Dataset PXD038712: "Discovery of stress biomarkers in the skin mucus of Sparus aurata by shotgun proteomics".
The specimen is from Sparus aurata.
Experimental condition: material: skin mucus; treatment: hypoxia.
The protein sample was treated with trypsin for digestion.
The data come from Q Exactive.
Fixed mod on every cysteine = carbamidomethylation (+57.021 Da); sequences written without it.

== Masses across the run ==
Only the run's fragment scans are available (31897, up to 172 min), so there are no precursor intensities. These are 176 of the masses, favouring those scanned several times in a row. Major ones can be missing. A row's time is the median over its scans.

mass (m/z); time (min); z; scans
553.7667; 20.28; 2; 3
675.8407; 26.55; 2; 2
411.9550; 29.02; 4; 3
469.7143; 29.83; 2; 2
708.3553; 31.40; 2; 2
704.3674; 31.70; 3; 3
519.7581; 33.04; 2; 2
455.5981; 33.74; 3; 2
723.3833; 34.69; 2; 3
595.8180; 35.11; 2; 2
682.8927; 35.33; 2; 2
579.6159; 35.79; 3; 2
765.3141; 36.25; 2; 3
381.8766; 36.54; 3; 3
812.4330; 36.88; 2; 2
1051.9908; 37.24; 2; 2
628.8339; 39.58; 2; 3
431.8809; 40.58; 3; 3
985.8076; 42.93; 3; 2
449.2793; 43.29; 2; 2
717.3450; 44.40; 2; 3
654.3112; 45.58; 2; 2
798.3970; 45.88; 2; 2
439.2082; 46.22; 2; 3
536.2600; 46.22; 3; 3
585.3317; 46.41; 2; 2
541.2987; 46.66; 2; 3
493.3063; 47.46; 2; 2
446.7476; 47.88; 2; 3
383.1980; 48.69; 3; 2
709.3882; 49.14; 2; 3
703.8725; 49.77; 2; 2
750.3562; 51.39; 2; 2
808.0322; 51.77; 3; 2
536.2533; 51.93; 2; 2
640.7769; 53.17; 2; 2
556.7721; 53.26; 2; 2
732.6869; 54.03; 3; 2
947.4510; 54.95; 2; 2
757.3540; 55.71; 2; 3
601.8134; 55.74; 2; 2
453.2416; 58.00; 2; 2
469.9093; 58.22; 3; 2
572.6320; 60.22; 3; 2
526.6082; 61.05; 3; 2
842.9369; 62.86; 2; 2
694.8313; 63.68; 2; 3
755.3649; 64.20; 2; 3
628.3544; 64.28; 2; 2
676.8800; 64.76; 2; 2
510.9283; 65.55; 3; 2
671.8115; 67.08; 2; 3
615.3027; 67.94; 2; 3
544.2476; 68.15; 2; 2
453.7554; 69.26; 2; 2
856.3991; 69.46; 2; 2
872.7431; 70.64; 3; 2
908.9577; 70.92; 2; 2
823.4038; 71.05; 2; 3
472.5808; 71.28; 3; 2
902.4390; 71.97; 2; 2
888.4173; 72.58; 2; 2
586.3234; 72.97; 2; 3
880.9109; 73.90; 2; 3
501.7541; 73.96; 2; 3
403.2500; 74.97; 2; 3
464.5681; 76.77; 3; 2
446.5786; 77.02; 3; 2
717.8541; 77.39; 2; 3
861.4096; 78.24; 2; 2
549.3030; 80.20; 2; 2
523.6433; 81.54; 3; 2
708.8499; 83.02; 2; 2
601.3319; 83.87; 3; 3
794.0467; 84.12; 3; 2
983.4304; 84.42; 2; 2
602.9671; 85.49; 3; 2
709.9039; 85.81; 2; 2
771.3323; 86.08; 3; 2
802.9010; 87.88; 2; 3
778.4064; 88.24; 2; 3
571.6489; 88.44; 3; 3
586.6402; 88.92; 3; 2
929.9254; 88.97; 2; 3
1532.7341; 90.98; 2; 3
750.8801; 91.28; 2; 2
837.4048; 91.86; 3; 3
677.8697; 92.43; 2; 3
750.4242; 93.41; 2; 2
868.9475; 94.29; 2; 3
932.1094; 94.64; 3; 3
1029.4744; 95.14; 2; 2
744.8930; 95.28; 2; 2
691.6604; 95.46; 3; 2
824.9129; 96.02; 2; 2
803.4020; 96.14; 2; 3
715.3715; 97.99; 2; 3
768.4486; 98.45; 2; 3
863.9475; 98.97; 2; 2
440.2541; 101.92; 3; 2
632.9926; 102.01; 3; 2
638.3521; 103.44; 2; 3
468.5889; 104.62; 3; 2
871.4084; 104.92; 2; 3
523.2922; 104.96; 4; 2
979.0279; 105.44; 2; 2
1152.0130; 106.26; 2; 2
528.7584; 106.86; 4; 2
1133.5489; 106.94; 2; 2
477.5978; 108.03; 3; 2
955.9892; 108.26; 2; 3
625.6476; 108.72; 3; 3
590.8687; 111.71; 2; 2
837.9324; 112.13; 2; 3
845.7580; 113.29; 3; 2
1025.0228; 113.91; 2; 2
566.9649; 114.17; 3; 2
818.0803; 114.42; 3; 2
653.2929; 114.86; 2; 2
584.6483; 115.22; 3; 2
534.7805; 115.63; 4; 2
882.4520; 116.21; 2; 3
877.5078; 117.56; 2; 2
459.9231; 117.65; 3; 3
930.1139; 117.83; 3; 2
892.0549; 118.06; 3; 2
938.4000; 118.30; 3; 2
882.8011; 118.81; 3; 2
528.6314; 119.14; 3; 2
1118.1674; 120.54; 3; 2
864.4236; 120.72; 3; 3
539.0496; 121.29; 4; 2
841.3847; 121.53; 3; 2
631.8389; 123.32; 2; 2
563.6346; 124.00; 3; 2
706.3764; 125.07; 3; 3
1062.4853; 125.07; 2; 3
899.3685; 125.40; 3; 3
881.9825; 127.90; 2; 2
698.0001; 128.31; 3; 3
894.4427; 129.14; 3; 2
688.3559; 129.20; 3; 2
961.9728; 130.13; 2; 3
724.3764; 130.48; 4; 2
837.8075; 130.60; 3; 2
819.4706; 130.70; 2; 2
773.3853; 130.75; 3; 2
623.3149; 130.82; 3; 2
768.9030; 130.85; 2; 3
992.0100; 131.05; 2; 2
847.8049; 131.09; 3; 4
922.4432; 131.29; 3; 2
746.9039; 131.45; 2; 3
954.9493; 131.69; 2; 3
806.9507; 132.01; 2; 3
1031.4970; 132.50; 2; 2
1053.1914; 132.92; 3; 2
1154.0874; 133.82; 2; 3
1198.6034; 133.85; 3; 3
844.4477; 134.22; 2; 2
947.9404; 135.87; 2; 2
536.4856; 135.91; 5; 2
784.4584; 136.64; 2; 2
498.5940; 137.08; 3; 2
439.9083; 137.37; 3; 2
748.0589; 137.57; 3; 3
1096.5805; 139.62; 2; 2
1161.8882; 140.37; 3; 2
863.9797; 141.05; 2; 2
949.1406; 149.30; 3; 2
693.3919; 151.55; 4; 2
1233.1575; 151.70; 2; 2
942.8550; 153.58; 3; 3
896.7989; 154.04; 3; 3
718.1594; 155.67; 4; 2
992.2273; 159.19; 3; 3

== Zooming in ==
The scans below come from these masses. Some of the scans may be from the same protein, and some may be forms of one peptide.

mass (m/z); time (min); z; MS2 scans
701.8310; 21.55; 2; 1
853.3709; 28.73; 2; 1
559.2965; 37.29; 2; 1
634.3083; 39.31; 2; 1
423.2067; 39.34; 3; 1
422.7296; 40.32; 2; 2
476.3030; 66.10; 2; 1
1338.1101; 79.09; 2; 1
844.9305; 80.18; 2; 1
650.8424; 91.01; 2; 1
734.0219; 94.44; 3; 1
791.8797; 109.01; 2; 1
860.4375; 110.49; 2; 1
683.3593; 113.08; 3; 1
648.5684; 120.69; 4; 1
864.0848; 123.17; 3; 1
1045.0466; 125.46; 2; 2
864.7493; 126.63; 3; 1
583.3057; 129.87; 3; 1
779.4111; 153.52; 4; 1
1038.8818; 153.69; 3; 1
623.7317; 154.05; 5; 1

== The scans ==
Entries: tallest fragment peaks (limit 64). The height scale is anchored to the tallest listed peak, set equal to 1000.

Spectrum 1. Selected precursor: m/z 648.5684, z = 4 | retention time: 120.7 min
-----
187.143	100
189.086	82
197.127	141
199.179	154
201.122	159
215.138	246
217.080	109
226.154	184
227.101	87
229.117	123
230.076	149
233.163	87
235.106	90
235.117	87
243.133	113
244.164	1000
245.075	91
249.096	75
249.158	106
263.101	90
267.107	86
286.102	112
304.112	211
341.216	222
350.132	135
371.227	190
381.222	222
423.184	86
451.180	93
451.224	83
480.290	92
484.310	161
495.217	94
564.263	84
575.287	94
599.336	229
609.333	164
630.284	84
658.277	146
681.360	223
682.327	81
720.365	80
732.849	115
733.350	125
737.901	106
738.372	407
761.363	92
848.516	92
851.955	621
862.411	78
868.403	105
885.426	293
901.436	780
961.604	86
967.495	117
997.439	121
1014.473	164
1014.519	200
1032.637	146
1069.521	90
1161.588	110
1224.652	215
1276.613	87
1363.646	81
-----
Peak identities: y2+ at 244.164; y3+ at 381.222; y4+ at 480.290; y5+ at 609.333; y6+ at 738.372; y7+ at 901.436; y7++ at 451.224; y8+ at 1014.519; y9+ at 1161.588; y10+ at 1276.613; y11+ at 1363.646; y11++ at 682.327; y12++ at 732.849; b3+ at 371.227; b4+ at 484.310; b5+ at 599.336; b8+ at 885.426; b9+ at 1014.473; y2-H2O+ at 226.154; y6-H2O+ at 720.365; b8-NH3+ at 868.403; b9-NH3+ at 997.439; internal LT-CO at 187.143; internal TS at 189.086; internal LT-H2O at 197.127; internal ID-CO at 201.122; internal LT at 215.138; internal DE-CO at 217.080; internal ID at 229.117; internal DN at 230.076; internal DF-CO at 235.106; internal HP at 235.117; internal LE at 243.133; internal DE at 245.075; internal DF at 263.101; internal TSD-H2O at 286.102; internal TSD at 304.112; internal SDF at 350.132; internal TSDF at 451.180; internal EEVH at 495.217; y12++ 13C at 733.350
Rank 1: KLEIDNGDELTSDFLYEEVHPK, probability 99%

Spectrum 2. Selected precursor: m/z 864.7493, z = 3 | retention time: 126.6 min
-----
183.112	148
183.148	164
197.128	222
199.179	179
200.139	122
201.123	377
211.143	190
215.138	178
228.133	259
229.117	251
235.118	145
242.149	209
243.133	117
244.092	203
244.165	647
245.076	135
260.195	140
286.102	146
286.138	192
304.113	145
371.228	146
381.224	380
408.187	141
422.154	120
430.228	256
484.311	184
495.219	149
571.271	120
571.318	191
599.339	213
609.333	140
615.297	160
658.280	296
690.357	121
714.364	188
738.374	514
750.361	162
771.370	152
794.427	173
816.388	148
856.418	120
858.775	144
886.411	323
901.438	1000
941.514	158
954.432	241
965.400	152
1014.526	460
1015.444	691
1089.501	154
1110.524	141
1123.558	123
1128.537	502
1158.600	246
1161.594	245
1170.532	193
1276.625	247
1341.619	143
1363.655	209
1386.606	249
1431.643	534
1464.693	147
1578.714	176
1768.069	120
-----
Relative to scan 1, this peptide measures about 0.98 Da heavier. Recurring here: scan 1's y3+, y5+, y6+, y7+, y8+, y9+, y10+ and y11+. Moved by the same mass: scan 1's b8+ to 886.411, b9+ to 1015.444.
Peak identities: y2+ at 244.165; y3+ at 381.224; y5+ at 609.333; y6+ at 738.374; y7+ at 901.438; y8+ at 1014.526; y9+ at 1161.594; y10+ at 1276.625; y11+ at 1363.655; y12+ at 1464.693; b3+ at 371.228; b4+ at 484.311; b5+ at 599.339; b6+ at 714.364; b8+ at 886.411; b9+ at 1015.444; b10+ at 1128.537; b11++ at 615.297; b13+ at 1431.643; b14+ at 1578.714; b10-H2O+ at 1110.524; internal LT-H2O at 197.128; internal ID-CO at 201.123; internal LT at 215.138; internal ID at 229.117; internal HP at 235.118; internal LE at 243.133; internal DE at 245.076; internal TSD-H2O at 286.102; internal TSD at 304.113; internal YEE at 422.154; internal EEVH at 495.219
Rank 1: KLEIDN[+0.9840]GDELTSDFLYEEVHPK, probability 98%

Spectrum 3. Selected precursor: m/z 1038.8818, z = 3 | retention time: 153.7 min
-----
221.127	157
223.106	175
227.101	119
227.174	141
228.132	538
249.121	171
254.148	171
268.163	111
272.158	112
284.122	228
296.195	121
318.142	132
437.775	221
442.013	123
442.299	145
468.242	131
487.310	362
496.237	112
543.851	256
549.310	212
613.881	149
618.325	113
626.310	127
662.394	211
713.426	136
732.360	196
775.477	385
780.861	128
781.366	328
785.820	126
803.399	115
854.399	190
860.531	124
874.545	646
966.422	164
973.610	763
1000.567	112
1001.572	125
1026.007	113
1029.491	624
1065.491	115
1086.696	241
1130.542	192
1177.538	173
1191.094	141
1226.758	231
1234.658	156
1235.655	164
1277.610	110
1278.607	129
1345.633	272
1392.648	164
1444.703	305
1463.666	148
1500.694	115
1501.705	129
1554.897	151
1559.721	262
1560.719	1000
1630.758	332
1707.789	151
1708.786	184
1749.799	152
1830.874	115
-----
Peak identities: y4+ at 496.237; y6+ at 732.360; y7+ at 803.399; y9+ at 1029.491; y10+ at 1130.542; y11+ at 1277.610; y13+ at 1463.666; y14+ at 1560.719; y14++ at 780.861; y15+ at 1707.789; y15++ at 854.399; b2+ at 227.174; b5+ at 549.310; b6+ at 662.394; b7+ at 775.477; b8+ at 874.545; b8++ at 437.775; b9+ at 973.610; b9++ at 487.310; b10+ at 1086.696; b10++ at 543.851; b14+ at 1554.897; b12-H2O+ at 1226.758; b12-H2O++ at 613.881; internal FT-CO at 221.127; internal PE at 227.101; internal NL at 228.132; internal FT at 249.121; internal IAS-H2O at 254.148; internal IAS at 272.158; internal PAD at 284.122; y11+ 13C at 1278.607; y15+ 13C at 1708.786
Rank 1: ILAHNLIVVIASYFPADFTPEAHVSFDK, probability 99%

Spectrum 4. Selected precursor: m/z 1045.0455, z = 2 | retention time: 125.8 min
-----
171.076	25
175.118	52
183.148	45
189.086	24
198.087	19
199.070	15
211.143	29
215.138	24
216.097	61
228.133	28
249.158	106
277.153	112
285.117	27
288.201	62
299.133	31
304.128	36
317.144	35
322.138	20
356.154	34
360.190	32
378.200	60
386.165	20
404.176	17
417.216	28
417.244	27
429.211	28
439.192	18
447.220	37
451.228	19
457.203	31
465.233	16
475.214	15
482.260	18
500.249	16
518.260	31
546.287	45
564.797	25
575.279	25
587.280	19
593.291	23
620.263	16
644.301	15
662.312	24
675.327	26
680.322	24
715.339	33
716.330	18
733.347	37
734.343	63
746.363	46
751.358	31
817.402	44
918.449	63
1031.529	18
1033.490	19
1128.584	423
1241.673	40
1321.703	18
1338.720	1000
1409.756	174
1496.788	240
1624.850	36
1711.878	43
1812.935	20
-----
Peak identities: y1+ at 175.118; y2+ at 288.201; y3+ at 417.244; y4+ at 546.287; y5+ at 675.327; y6+ at 746.363; y7+ at 817.402; y8+ at 918.449; y9+ at 1031.529; y10+ at 1128.584; y10++ at 564.797; y11+ at 1241.673; y12+ at 1338.720; y13+ at 1409.756; y14+ at 1496.788; y15+ at 1624.850; y16+ at 1711.878; y17+ at 1812.935; b2+ at 277.153; b3+ at 378.200; b4+ at 465.233; b5+ at 593.291; b6+ at 680.322; b7+ at 751.358; y12-NH3+ at 1321.703; b3-H2O+ at 360.190; b4-H2O+ at 447.220; b5-H2O+ at 575.279; b6-H2O+ at 662.312; b7-H2O+ at 733.347; a2+ at 249.158; internal TS-H2O at 171.076; internal PL-CO at 183.148; internal TS at 189.086; internal SQ-H2O at 198.087; internal PL at 211.143; internal LT at 215.138; internal SQ at 216.097; internal TSQ-H2O at 299.133; internal TSQ at 317.144; internal TSQS at 404.176
Rank 1: YLTSQSAPLPLTAAEEELR, probability 99%

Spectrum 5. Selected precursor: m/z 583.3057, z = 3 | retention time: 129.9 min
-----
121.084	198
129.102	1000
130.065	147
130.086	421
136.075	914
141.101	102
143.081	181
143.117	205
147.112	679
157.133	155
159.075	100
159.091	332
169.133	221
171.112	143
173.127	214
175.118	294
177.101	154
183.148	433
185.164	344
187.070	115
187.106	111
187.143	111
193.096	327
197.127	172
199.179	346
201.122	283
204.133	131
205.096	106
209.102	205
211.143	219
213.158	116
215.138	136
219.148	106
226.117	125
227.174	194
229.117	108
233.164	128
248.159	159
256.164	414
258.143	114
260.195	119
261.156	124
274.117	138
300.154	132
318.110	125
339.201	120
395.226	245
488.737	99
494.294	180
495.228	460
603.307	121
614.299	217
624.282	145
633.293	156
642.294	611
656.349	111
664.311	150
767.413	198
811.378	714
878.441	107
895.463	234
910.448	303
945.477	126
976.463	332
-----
Peak identities: y1+ at 147.112; y2+ at 248.159; y3+ at 395.226; y4+ at 494.294; y7+ at 895.463; b2+ at 209.102; b6+ at 495.228; b7+ at 642.294; y1-H2O+ at 129.102; y1-NH3+ at 130.086; y7-NH3+ at 878.441; b7-H2O+ at 624.282; a7+ at 614.299; internal PLQ at 339.201; immonium W at 159.091
Rank 1: HASAAGFPLQSWVFTK with an M+1 precursor, probability 99%

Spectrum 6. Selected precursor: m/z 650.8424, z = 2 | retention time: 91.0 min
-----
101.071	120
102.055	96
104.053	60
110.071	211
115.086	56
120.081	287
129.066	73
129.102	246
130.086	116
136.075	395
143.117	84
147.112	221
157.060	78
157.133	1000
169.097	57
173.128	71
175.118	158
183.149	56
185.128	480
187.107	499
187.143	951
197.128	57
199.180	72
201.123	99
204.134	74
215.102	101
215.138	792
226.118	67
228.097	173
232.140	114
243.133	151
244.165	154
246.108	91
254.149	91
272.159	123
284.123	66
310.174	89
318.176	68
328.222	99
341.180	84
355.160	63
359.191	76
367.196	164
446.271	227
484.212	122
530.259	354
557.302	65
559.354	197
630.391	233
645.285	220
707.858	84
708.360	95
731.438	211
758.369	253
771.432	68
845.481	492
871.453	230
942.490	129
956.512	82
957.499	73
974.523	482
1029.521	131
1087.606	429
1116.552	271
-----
Peak identities: y1+ at 147.112; y2+ at 310.174; y3+ at 367.196; y4+ at 530.259; y5+ at 645.285; y6+ at 758.369; y7+ at 871.453; y8+ at 942.490; y9+ at 1029.521; y10+ at 1116.552; b2+ at 185.128; b3+ at 272.159; b4+ at 359.191; y1-H2O+ at 129.102; y1-NH3+ at 130.086; b3-H2O+ at 254.149; b4-H2O+ at 341.180; a2+ at 157.133; a3+ at 244.165; internal SSA-H2O at 228.097; internal SSA at 246.108; immonium Y at 136.075
Rank 1: ALSSALIDYGYK, probability 99%
Likely also present: TLLENTAITIGR/2 at m/z 651.38, with y1+ at 175.118; b2+ at 215.138; y2+ at 232.140; b3+ at 328.222; y4+ at 446.271; y5+ at 559.354; y6+ at 630.391; y7+ at 731.438; y8+ at 845.481; y9+ at 974.523; y10+ at 1087.606

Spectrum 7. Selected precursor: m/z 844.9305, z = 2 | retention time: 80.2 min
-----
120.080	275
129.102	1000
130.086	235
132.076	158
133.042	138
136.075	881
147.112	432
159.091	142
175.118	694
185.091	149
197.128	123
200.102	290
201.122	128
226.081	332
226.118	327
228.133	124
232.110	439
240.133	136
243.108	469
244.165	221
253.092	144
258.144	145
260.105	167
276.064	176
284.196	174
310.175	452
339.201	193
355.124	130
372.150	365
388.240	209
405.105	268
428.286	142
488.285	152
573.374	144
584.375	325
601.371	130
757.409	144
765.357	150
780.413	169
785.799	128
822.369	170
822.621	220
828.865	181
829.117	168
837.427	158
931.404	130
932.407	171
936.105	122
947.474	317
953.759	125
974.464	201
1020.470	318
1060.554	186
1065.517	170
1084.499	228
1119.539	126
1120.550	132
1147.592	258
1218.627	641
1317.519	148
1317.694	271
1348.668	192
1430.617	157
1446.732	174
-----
Peak identities: y1+ at 175.118; y8+ at 947.474; y9+ at 1060.554; y10+ at 1147.592; y11+ at 1218.627; y12+ at 1317.694; y13+ at 1446.732; b2+ at 243.108; b3+ at 372.150; b2-NH3+ at 226.081; b3-NH3+ at 355.124; internal VAS-H2O at 240.133; internal VAS at 258.144
Rank 1: NQEVASLSQEVETVR, probability 90%

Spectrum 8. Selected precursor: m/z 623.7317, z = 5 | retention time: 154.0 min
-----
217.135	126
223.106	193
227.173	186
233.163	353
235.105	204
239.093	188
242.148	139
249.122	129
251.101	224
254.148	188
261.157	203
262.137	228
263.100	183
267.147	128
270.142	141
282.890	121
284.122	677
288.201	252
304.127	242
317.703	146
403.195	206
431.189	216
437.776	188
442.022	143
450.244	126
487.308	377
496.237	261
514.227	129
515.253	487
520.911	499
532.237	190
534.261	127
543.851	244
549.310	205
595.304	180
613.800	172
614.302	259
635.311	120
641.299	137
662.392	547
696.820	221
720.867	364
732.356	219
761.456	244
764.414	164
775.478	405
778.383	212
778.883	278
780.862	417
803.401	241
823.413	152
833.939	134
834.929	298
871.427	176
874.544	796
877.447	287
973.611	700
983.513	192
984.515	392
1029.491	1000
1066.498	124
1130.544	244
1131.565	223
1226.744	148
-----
The same neutral mass as scan 3, at another charge and at about the same time. Recurring here: that scan's b9++, b10++, y4+, y6+, y7+, y9+, y10+ and y14++.
Peak identities: y2+ at 262.137; y4+ at 496.237; y5+ at 595.304; y6+ at 732.356; y7+ at 803.401; y9+ at 1029.491; y9++ at 515.253; y10+ at 1130.544; y12++ at 696.820; y14++ at 780.862; y14+++ at 520.911; b2+ at 227.173; b5+ at 549.310; b6+ at 662.392; b7+ at 775.478; b8+ at 874.544; b8++ at 437.776; b9+ at 973.611; b9++ at 487.308; b10++ at 543.851; b12-H2O+ at 1226.744; internal SY-CO at 223.106; internal SF at 235.105; internal FT at 249.122; internal SY at 251.101; internal DF at 263.100; internal PAD at 284.122; internal FPAD at 431.189; internal PADFT at 532.237; internal PEAHV at 534.261
Rank 1: ILAHNLIVVIASYFPADFTPEAHVSFDK, probability 99%

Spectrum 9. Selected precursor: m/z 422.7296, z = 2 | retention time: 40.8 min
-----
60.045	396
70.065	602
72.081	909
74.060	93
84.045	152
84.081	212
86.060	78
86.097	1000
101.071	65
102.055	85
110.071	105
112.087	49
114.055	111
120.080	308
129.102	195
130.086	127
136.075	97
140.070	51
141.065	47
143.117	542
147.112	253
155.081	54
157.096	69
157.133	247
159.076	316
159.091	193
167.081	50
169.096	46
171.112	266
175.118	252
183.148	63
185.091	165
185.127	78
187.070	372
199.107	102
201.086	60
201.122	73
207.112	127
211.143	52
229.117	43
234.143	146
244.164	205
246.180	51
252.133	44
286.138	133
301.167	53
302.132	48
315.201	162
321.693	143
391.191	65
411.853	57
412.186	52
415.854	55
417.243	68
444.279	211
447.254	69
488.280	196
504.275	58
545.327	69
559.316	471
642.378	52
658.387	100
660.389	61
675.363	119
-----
Peak identities: y1+ at 175.118; y3+ at 417.243; y4+ at 488.280; y5+ at 559.316; y6+ at 658.387; b2+ at 187.070; b3+ at 286.138; a2+ at 159.076; immonium V at 72.081; immonium E-H2O at 84.045; immonium L/I at 86.097; immonium E at 102.055; immonium R-NH3 at 112.087
Rank 1: DAVAALER, probability 99%

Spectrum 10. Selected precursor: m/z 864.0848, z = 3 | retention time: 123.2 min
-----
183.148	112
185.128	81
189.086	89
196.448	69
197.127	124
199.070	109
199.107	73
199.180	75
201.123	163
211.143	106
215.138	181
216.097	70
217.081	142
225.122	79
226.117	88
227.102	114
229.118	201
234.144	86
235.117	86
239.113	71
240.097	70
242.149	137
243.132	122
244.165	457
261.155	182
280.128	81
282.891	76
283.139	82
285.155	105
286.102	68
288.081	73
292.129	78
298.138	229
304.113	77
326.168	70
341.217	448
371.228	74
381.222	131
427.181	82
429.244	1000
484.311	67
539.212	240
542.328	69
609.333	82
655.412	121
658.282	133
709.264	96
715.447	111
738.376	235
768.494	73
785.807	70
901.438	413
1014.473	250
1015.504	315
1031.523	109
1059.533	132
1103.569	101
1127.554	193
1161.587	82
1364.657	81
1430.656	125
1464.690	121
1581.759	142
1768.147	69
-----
Peak identities: y2+ at 244.165; y3+ at 381.222; y5+ at 609.333; y6+ at 738.376; y7+ at 901.438; y9+ at 1161.587; b3+ at 371.228; b4+ at 484.311; b4-NH3++ at 234.144
Rank 1: KLEIDDGDELTAEFLYEEVHPK, probability 90%

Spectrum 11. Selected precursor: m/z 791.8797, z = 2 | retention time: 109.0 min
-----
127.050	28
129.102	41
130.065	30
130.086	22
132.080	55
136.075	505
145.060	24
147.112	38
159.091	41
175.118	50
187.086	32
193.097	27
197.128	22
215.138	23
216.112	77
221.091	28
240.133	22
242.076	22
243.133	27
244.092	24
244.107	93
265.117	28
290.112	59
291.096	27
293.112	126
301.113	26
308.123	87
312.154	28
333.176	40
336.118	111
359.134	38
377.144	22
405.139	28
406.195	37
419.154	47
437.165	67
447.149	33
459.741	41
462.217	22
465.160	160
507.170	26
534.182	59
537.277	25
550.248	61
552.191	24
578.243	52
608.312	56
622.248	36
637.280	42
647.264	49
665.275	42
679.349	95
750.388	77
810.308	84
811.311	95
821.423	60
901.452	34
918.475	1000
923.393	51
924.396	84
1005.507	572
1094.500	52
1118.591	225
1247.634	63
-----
Peak identities: y1+ at 175.118; y7+ at 918.475; y7++ at 459.741; y9+ at 1118.591; y10+ at 1247.634; b3+ at 336.118; b4+ at 465.160; b5+ at 552.191; b6+ at 665.275; y7-NH3+ at 901.452; b4-H2O+ at 447.149; b5-H2O+ at 534.182; b6-H2O+ at 647.264; b10-CH4SO+ at 1094.500; a3+ at 308.123; a4+ at 437.165; a6+ at 637.280
Rank 1: STM[+15.9949]ESLQHIDHLR, probability 30%

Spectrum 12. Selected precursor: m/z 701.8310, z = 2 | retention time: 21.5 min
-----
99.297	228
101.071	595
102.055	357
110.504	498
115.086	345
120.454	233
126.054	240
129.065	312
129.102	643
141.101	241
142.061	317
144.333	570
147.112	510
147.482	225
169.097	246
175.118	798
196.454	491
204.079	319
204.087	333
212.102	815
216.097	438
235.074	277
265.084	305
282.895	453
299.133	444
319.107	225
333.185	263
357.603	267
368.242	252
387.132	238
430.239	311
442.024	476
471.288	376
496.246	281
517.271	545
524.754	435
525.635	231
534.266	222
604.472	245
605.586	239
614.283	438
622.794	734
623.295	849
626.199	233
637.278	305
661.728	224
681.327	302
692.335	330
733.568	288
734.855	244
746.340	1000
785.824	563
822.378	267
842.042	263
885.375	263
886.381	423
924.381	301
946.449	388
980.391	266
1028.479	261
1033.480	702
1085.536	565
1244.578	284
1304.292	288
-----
Peak identities: y1+ at 175.118; y3+ at 333.185; y4+ at 430.239; y5+ at 517.271; y7+ at 746.340; y9+ at 946.449; y10+ at 1033.480; y12+ at 1244.578; y12++ at 622.794; b9+ at 886.381; y6-H2O+ at 614.283; internal SPN at 299.133; y12++ 13C at 623.295
Rank 1: ASPNSSINDSPASR, probability 99%

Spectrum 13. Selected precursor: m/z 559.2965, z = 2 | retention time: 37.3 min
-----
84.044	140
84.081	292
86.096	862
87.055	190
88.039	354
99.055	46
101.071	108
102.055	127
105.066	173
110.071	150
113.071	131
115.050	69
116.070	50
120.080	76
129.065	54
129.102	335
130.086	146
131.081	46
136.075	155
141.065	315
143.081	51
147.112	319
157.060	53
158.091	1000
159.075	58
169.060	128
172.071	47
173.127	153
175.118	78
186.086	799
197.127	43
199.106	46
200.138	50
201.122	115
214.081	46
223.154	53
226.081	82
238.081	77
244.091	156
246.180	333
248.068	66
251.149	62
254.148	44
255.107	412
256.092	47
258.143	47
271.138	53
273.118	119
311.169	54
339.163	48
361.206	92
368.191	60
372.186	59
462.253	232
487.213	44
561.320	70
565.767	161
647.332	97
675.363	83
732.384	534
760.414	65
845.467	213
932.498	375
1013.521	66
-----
Peak identities: y1+ at 147.112; y2+ at 246.180; y3+ at 361.206; y4+ at 462.253; y5+ at 561.320; y6+ at 675.363; y7+ at 732.384; y8+ at 845.467; y9+ at 932.498; b2+ at 186.086; b3+ at 273.118; y1-H2O+ at 129.102; y1-NH3+ at 130.086; b2-NH3+ at 169.060; b3-H2O+ at 255.107; b3-NH3+ at 256.092; b4-H2O+ at 368.191; a1+ at 87.055; a2+ at 158.091; internal AS-CO at 131.081; internal AS-H2O at 141.065; internal AS at 159.075; internal GN at 172.071; internal SL-CO at 173.127; internal SL at 201.122; internal SLG at 258.143; internal GNV at 271.138; internal SLGN at 372.186; immonium K-NH3 at 84.081; immonium L/I at 86.096; immonium D at 88.039
Rank 1: NASLGNVTDVK, probability 99%

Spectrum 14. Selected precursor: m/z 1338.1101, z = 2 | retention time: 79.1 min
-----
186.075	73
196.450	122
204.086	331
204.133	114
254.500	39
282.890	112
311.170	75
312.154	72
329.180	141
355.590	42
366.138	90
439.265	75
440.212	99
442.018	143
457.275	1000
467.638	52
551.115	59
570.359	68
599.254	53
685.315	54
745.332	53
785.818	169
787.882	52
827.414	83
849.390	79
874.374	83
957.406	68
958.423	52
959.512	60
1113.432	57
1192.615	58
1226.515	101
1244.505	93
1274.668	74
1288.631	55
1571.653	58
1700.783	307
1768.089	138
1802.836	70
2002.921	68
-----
Peak identities: y2+ at 204.133; y5+ at 457.275; y6+ at 570.359; y10+ at 959.512; y13+ at 1288.631; y17+ at 1700.783; b7+ at 745.332; b8+ at 874.374; b3-H2O+ at 312.154; b4-H2O+ at 440.212; b9-H2O+ at 957.406; internal PGVG at 311.170; internal SLQ at 329.180
Rank 1: ESLQSEAETPEGEEAESNSTIPGVGK, probability 90%

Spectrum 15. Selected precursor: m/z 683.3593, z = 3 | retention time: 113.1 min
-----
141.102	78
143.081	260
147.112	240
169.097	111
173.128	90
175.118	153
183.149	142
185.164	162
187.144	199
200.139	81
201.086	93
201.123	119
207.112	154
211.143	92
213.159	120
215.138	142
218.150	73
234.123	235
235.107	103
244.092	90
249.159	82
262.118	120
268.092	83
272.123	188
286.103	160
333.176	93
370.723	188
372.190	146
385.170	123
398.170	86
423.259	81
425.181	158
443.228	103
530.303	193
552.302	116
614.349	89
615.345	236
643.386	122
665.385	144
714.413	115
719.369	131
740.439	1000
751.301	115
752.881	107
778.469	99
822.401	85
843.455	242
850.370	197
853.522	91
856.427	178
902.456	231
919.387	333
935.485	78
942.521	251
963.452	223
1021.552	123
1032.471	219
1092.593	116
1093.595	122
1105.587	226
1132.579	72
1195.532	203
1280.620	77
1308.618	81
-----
Peak identities: y1+ at 175.118; y5+ at 530.303; y6+ at 643.386; y7+ at 740.439; y7++ at 370.723; y8+ at 853.522; b2+ at 244.092; b7+ at 919.387; b8+ at 1032.471; b9+ at 1195.532; b10+ at 1308.618; a10+ at 1280.620
Rank 1: ENFREQDIYLPIANVAR, probability 99%

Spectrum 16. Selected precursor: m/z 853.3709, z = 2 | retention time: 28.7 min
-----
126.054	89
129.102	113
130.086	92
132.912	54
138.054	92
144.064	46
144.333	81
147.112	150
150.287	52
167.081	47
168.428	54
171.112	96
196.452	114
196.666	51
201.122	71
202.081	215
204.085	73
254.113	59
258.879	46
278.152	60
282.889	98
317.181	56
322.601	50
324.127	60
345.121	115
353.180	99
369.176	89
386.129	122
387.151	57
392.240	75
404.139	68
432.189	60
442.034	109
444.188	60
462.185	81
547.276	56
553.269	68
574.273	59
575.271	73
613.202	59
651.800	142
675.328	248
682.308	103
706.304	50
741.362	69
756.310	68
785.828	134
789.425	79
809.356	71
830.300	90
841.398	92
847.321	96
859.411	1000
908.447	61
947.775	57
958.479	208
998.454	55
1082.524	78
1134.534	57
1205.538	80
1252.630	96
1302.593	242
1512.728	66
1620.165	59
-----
Peak identities: y1+ at 147.112; y7+ at 675.328; y9+ at 859.411; y10+ at 958.479; y12+ at 1205.538; y13+ at 1302.593; y13++ at 651.800; b2+ at 202.081; b4+ at 404.139; b8+ at 847.321; y1-H2O+ at 129.102; y1-NH3+ at 130.086; y9-H2O+ at 841.398; b4-H2O+ at 386.129; b8-NH3+ at 830.300; internal PSC at 345.121; internal SDPS at 387.151; internal PSCV at 444.188
Rank 1: SNSDPSCVPSPTGSADK, probability 90%

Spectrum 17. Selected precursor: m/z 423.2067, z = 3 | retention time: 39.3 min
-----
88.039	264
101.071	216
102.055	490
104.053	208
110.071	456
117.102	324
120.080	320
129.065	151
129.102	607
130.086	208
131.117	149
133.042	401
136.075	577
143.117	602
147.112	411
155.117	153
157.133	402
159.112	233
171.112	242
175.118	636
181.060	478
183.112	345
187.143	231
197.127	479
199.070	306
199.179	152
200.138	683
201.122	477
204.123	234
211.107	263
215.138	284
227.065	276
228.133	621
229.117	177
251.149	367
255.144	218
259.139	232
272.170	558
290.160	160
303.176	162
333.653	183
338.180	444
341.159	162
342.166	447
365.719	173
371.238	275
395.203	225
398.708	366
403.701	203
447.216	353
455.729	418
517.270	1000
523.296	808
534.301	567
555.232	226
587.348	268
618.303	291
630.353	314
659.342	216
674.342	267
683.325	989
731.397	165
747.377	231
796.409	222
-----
Peak identities: y1+ at 147.112; y4+ at 523.296; y5+ at 683.325; y5++ at 342.166; y6+ at 796.409; y6++ at 398.708; y7++ at 455.729; y1-H2O+ at 129.102; y1-NH3+ at 130.086; y5-NH3++ at 333.653; y7-NH3++ at 447.216; b2-H2O+ at 227.065; a1+ at 102.055; immonium D at 88.039; immonium C(cam) at 133.042; immonium Y at 136.075
Rank 1: EDLNLCGYRK, probability 99%

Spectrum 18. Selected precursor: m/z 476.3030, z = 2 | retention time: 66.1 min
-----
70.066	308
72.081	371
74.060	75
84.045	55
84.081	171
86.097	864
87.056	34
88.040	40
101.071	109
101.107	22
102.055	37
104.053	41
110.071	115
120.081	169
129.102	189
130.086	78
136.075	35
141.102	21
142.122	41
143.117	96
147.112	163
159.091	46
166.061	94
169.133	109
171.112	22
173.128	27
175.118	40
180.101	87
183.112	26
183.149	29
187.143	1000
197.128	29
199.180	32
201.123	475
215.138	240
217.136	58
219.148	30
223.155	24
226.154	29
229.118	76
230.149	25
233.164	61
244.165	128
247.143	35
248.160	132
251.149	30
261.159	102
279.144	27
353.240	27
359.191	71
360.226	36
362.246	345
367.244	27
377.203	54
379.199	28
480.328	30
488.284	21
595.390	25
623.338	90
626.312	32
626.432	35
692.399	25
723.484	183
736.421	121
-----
Peak identities: y1+ at 147.112; y2+ at 244.165; y5+ at 626.432; y6+ at 723.484; y6++ at 362.246; b2+ at 229.118; y1-H2O+ at 129.102; y1-NH3+ at 130.086; y2-H2O+ at 226.154; a1+ at 88.040; a2+ at 201.123; internal PLR at 367.244; internal LPLR at 480.328; immonium P at 70.066; immonium K-NH3 at 84.081; immonium L/I at 86.097; immonium K at 101.107
Rank 1: DLPLRIPK, probability 98%

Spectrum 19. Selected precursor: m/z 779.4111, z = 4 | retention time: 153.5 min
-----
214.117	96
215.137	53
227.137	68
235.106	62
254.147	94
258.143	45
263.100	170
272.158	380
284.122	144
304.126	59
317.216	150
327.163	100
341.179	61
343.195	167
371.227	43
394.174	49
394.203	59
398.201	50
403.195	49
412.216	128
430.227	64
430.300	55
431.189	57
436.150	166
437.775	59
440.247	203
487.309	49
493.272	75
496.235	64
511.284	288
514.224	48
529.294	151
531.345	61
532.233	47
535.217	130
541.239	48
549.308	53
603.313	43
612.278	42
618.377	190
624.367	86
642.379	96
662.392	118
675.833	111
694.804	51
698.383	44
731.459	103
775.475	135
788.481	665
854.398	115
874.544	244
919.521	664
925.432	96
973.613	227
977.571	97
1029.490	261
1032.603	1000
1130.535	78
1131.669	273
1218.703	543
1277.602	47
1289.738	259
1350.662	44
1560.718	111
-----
The same neutral mass as scan 8, at another charge. Shared peaks include that scan's b7+, b8+, b8++, b9+, b9++, y4+, y9+ and y10+.
Peak identities: y4+ at 496.235; y9+ at 1029.490; y10+ at 1130.535; y11+ at 1277.602; y14+ at 1560.718; y15++ at 854.398; b5+ at 549.308; b6+ at 662.392; b7+ at 775.475; b8+ at 874.544; b8++ at 437.775; b9+ at 973.613; b9++ at 487.309; internal IAS-H2O at 254.147; internal IAS at 272.158; internal PAD at 284.122; internal VIAS at 371.227; internal FPAD at 431.189; internal PADFT at 532.233
Rank 1: ILAHNLIVVIASYFPADFTPEAHVSFDK, probability 90%

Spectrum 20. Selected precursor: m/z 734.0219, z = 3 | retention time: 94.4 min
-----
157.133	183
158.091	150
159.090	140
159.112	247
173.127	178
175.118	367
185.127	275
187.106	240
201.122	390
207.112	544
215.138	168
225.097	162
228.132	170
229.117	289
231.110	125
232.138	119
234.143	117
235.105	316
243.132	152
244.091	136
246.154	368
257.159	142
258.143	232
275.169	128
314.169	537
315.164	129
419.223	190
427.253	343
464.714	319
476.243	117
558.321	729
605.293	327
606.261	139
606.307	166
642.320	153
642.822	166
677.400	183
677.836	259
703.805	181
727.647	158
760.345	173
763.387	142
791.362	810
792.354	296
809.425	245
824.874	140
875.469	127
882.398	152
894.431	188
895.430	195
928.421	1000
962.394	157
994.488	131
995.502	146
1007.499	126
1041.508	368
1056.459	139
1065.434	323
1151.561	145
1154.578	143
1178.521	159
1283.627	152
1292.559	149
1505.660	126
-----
Peak identities: y2+ at 275.169; y5+ at 558.321; y7+ at 809.425; b2+ at 235.105; b5+ at 606.261; b9+ at 1065.434; b10+ at 1178.521; b11+ at 1292.559; b13+ at 1505.660; y2-H2O+ at 257.159; y2-NH3+ at 258.143; a2+ at 207.112; internal SVQ at 315.164; immonium W at 159.090
Rank 1: AYFSHWGTDLNVNHPSVQK, probability 99%

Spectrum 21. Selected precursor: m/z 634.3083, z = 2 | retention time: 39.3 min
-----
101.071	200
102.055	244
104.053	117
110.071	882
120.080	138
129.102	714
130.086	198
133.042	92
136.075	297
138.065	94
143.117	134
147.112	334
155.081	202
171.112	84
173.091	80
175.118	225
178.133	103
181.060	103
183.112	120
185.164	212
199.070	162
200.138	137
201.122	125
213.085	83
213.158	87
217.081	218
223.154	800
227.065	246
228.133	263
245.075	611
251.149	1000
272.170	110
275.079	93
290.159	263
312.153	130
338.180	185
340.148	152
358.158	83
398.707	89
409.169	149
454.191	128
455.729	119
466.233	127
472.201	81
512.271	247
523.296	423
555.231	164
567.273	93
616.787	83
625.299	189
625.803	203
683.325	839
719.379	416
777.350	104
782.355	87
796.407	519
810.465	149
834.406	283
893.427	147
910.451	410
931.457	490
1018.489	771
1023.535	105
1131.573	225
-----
Same neutral mass as scan 17, in a different charge state and at about the same time. Recurring here: that scan's y1+, y4+, y5+, y6+, y6++ and y7++.
Peak identities: y1+ at 147.112; y4+ at 523.296; y5+ at 683.325; y6+ at 796.407; y6++ at 398.707; y7+ at 910.451; y7++ at 455.729; y8+ at 1023.535; y8++ at 512.271; b2+ at 245.075; b3+ at 358.158; b4+ at 472.201; y1-H2O+ at 129.102; y1-NH3+ at 130.086; y7-NH3+ at 893.427; b2-H2O+ at 227.065; b3-H2O+ at 340.148; b4-H2O+ at 454.191; b5-H2O+ at 567.273; a1+ at 102.055; a2+ at 217.081; prec-H2O++ at 625.299; immonium C(cam) at 133.042; immonium Y at 136.075; prec-H2O++ 13C at 625.803
Rank 1: EDLNLCGYRK, probability 99%

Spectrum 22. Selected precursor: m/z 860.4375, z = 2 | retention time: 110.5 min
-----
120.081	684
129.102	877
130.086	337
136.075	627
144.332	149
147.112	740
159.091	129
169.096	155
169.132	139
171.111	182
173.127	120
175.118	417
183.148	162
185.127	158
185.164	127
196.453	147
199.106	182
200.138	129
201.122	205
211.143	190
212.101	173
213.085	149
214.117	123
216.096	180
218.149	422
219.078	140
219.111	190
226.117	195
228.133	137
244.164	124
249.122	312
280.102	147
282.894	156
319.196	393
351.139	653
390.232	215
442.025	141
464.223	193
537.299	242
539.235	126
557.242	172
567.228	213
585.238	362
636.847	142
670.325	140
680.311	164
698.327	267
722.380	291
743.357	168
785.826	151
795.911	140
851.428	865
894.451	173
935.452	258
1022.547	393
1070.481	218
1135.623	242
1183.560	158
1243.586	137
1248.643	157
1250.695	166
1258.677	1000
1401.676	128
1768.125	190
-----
Peak identities: y1+ at 147.112; y2+ at 218.149; y3+ at 319.196; y4+ at 390.232; y5+ at 537.299; y8+ at 894.451; y9+ at 1022.547; y10+ at 1135.623; y11++ at 636.847; y14++ at 722.380; y15++ at 795.911; b6+ at 585.238; b7+ at 698.327; b10+ at 1070.481; b11+ at 1183.560; b13+ at 1401.676; y1-H2O+ at 129.102; y1-NH3+ at 130.086; y2-H2O+ at 200.138; y2-NH3+ at 201.122; b6-H2O+ at 567.228; b7-H2O+ at 680.311; b14-NH3++ at 743.357; a2+ at 249.122; a6+ at 557.242; a7+ at 670.325; prec-H2O++ at 851.428; internal FA at 219.111; immonium F at 120.081
Rank 1: EFGGGHIKDEIFATAK, probability 99%

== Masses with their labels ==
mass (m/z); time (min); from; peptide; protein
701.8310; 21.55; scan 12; ASPNSSINDSPASR; GATAD2A
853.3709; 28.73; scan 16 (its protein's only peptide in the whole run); SNSDPSCVPSPTGSADK; Circularly permutated Ras protein 1-like (A0A671W6B8) (rests on one peptide)
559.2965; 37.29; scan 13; NASLGNVTDVK; Uncharacterized protein (A0A671VBW7)
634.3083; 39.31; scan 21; EDLNLCGYRK; TWF1
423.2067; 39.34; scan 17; EDLNLCGYRK; TWF1
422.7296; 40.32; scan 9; DAVAALER; TWF1
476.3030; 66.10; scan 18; DLPLRIPK; TWF1
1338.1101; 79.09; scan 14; ESLQSEAETPEGEEAESNSTIPGVGK; ARHGAP45
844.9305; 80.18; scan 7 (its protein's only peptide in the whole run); NQEVASLSQEVETVR; ckap4 (rests on one peptide)
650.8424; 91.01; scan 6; ALSSALIDYGYK; SHMT1
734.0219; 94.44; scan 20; AYFSHWGTDLNVNHPSVQK; Alpha-1 globin (Q19LH3)
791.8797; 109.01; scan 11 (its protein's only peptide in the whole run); STM[+15.9949]ESLQHIDHLR (only a guess); POLN, if the peptide is right (rests on one peptide)
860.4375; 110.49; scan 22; EFGGGHIKDEIFATAK; TWF1
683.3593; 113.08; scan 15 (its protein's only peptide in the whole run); ENFREQDIYLPIANVAR; NFYB (rests on one peptide)
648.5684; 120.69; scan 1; KLEIDNGDELTSDFLYEEVHPK; TWF1
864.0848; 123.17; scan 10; KLEIDDGDELTAEFLYEEVHPK; a variant or close relative of TWF1
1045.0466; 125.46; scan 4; YLTSQSAPLPLTAAEEELR; TWF1
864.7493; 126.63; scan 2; KLEIDN[+0.9840]GDELTSDFLYEEVHPK; TWF1
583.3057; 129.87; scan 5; HASAAGFPLQSWVFTK with an M+1 precursor; ARHGAP45
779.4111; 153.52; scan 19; ILAHNLIVVIASYFPADFTPEAHVSFDK; Alpha-1 globin (Q19LH3)
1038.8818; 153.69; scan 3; ILAHNLIVVIASYFPADFTPEAHVSFDK; Alpha-1 globin (Q19LH3)
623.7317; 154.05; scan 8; ILAHNLIVVIASYFPADFTPEAHVSFDK; Alpha-1 globin (Q19LH3)

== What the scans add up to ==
- Scans 1, 2, 4, 9, 10, 17, 18, 21 and 22: 7 peptides of Twinfilin-1 (TWF1, A0A671YCK4) or of its close relatives.
- Scans 3, 8, 19 and 20: 2 peptides of Alpha-1 globin (LOC115576217, Q19LH3). These scans cover residues 42-60 and 103-130 of its 144 residues.
- Scans 5 and 14: 2 peptides of Rho GTPase activating protein 45 (ARHGAP45, A0A671U2R3). These scans cover residues 172-187 and 945-970 of its 1278 residues.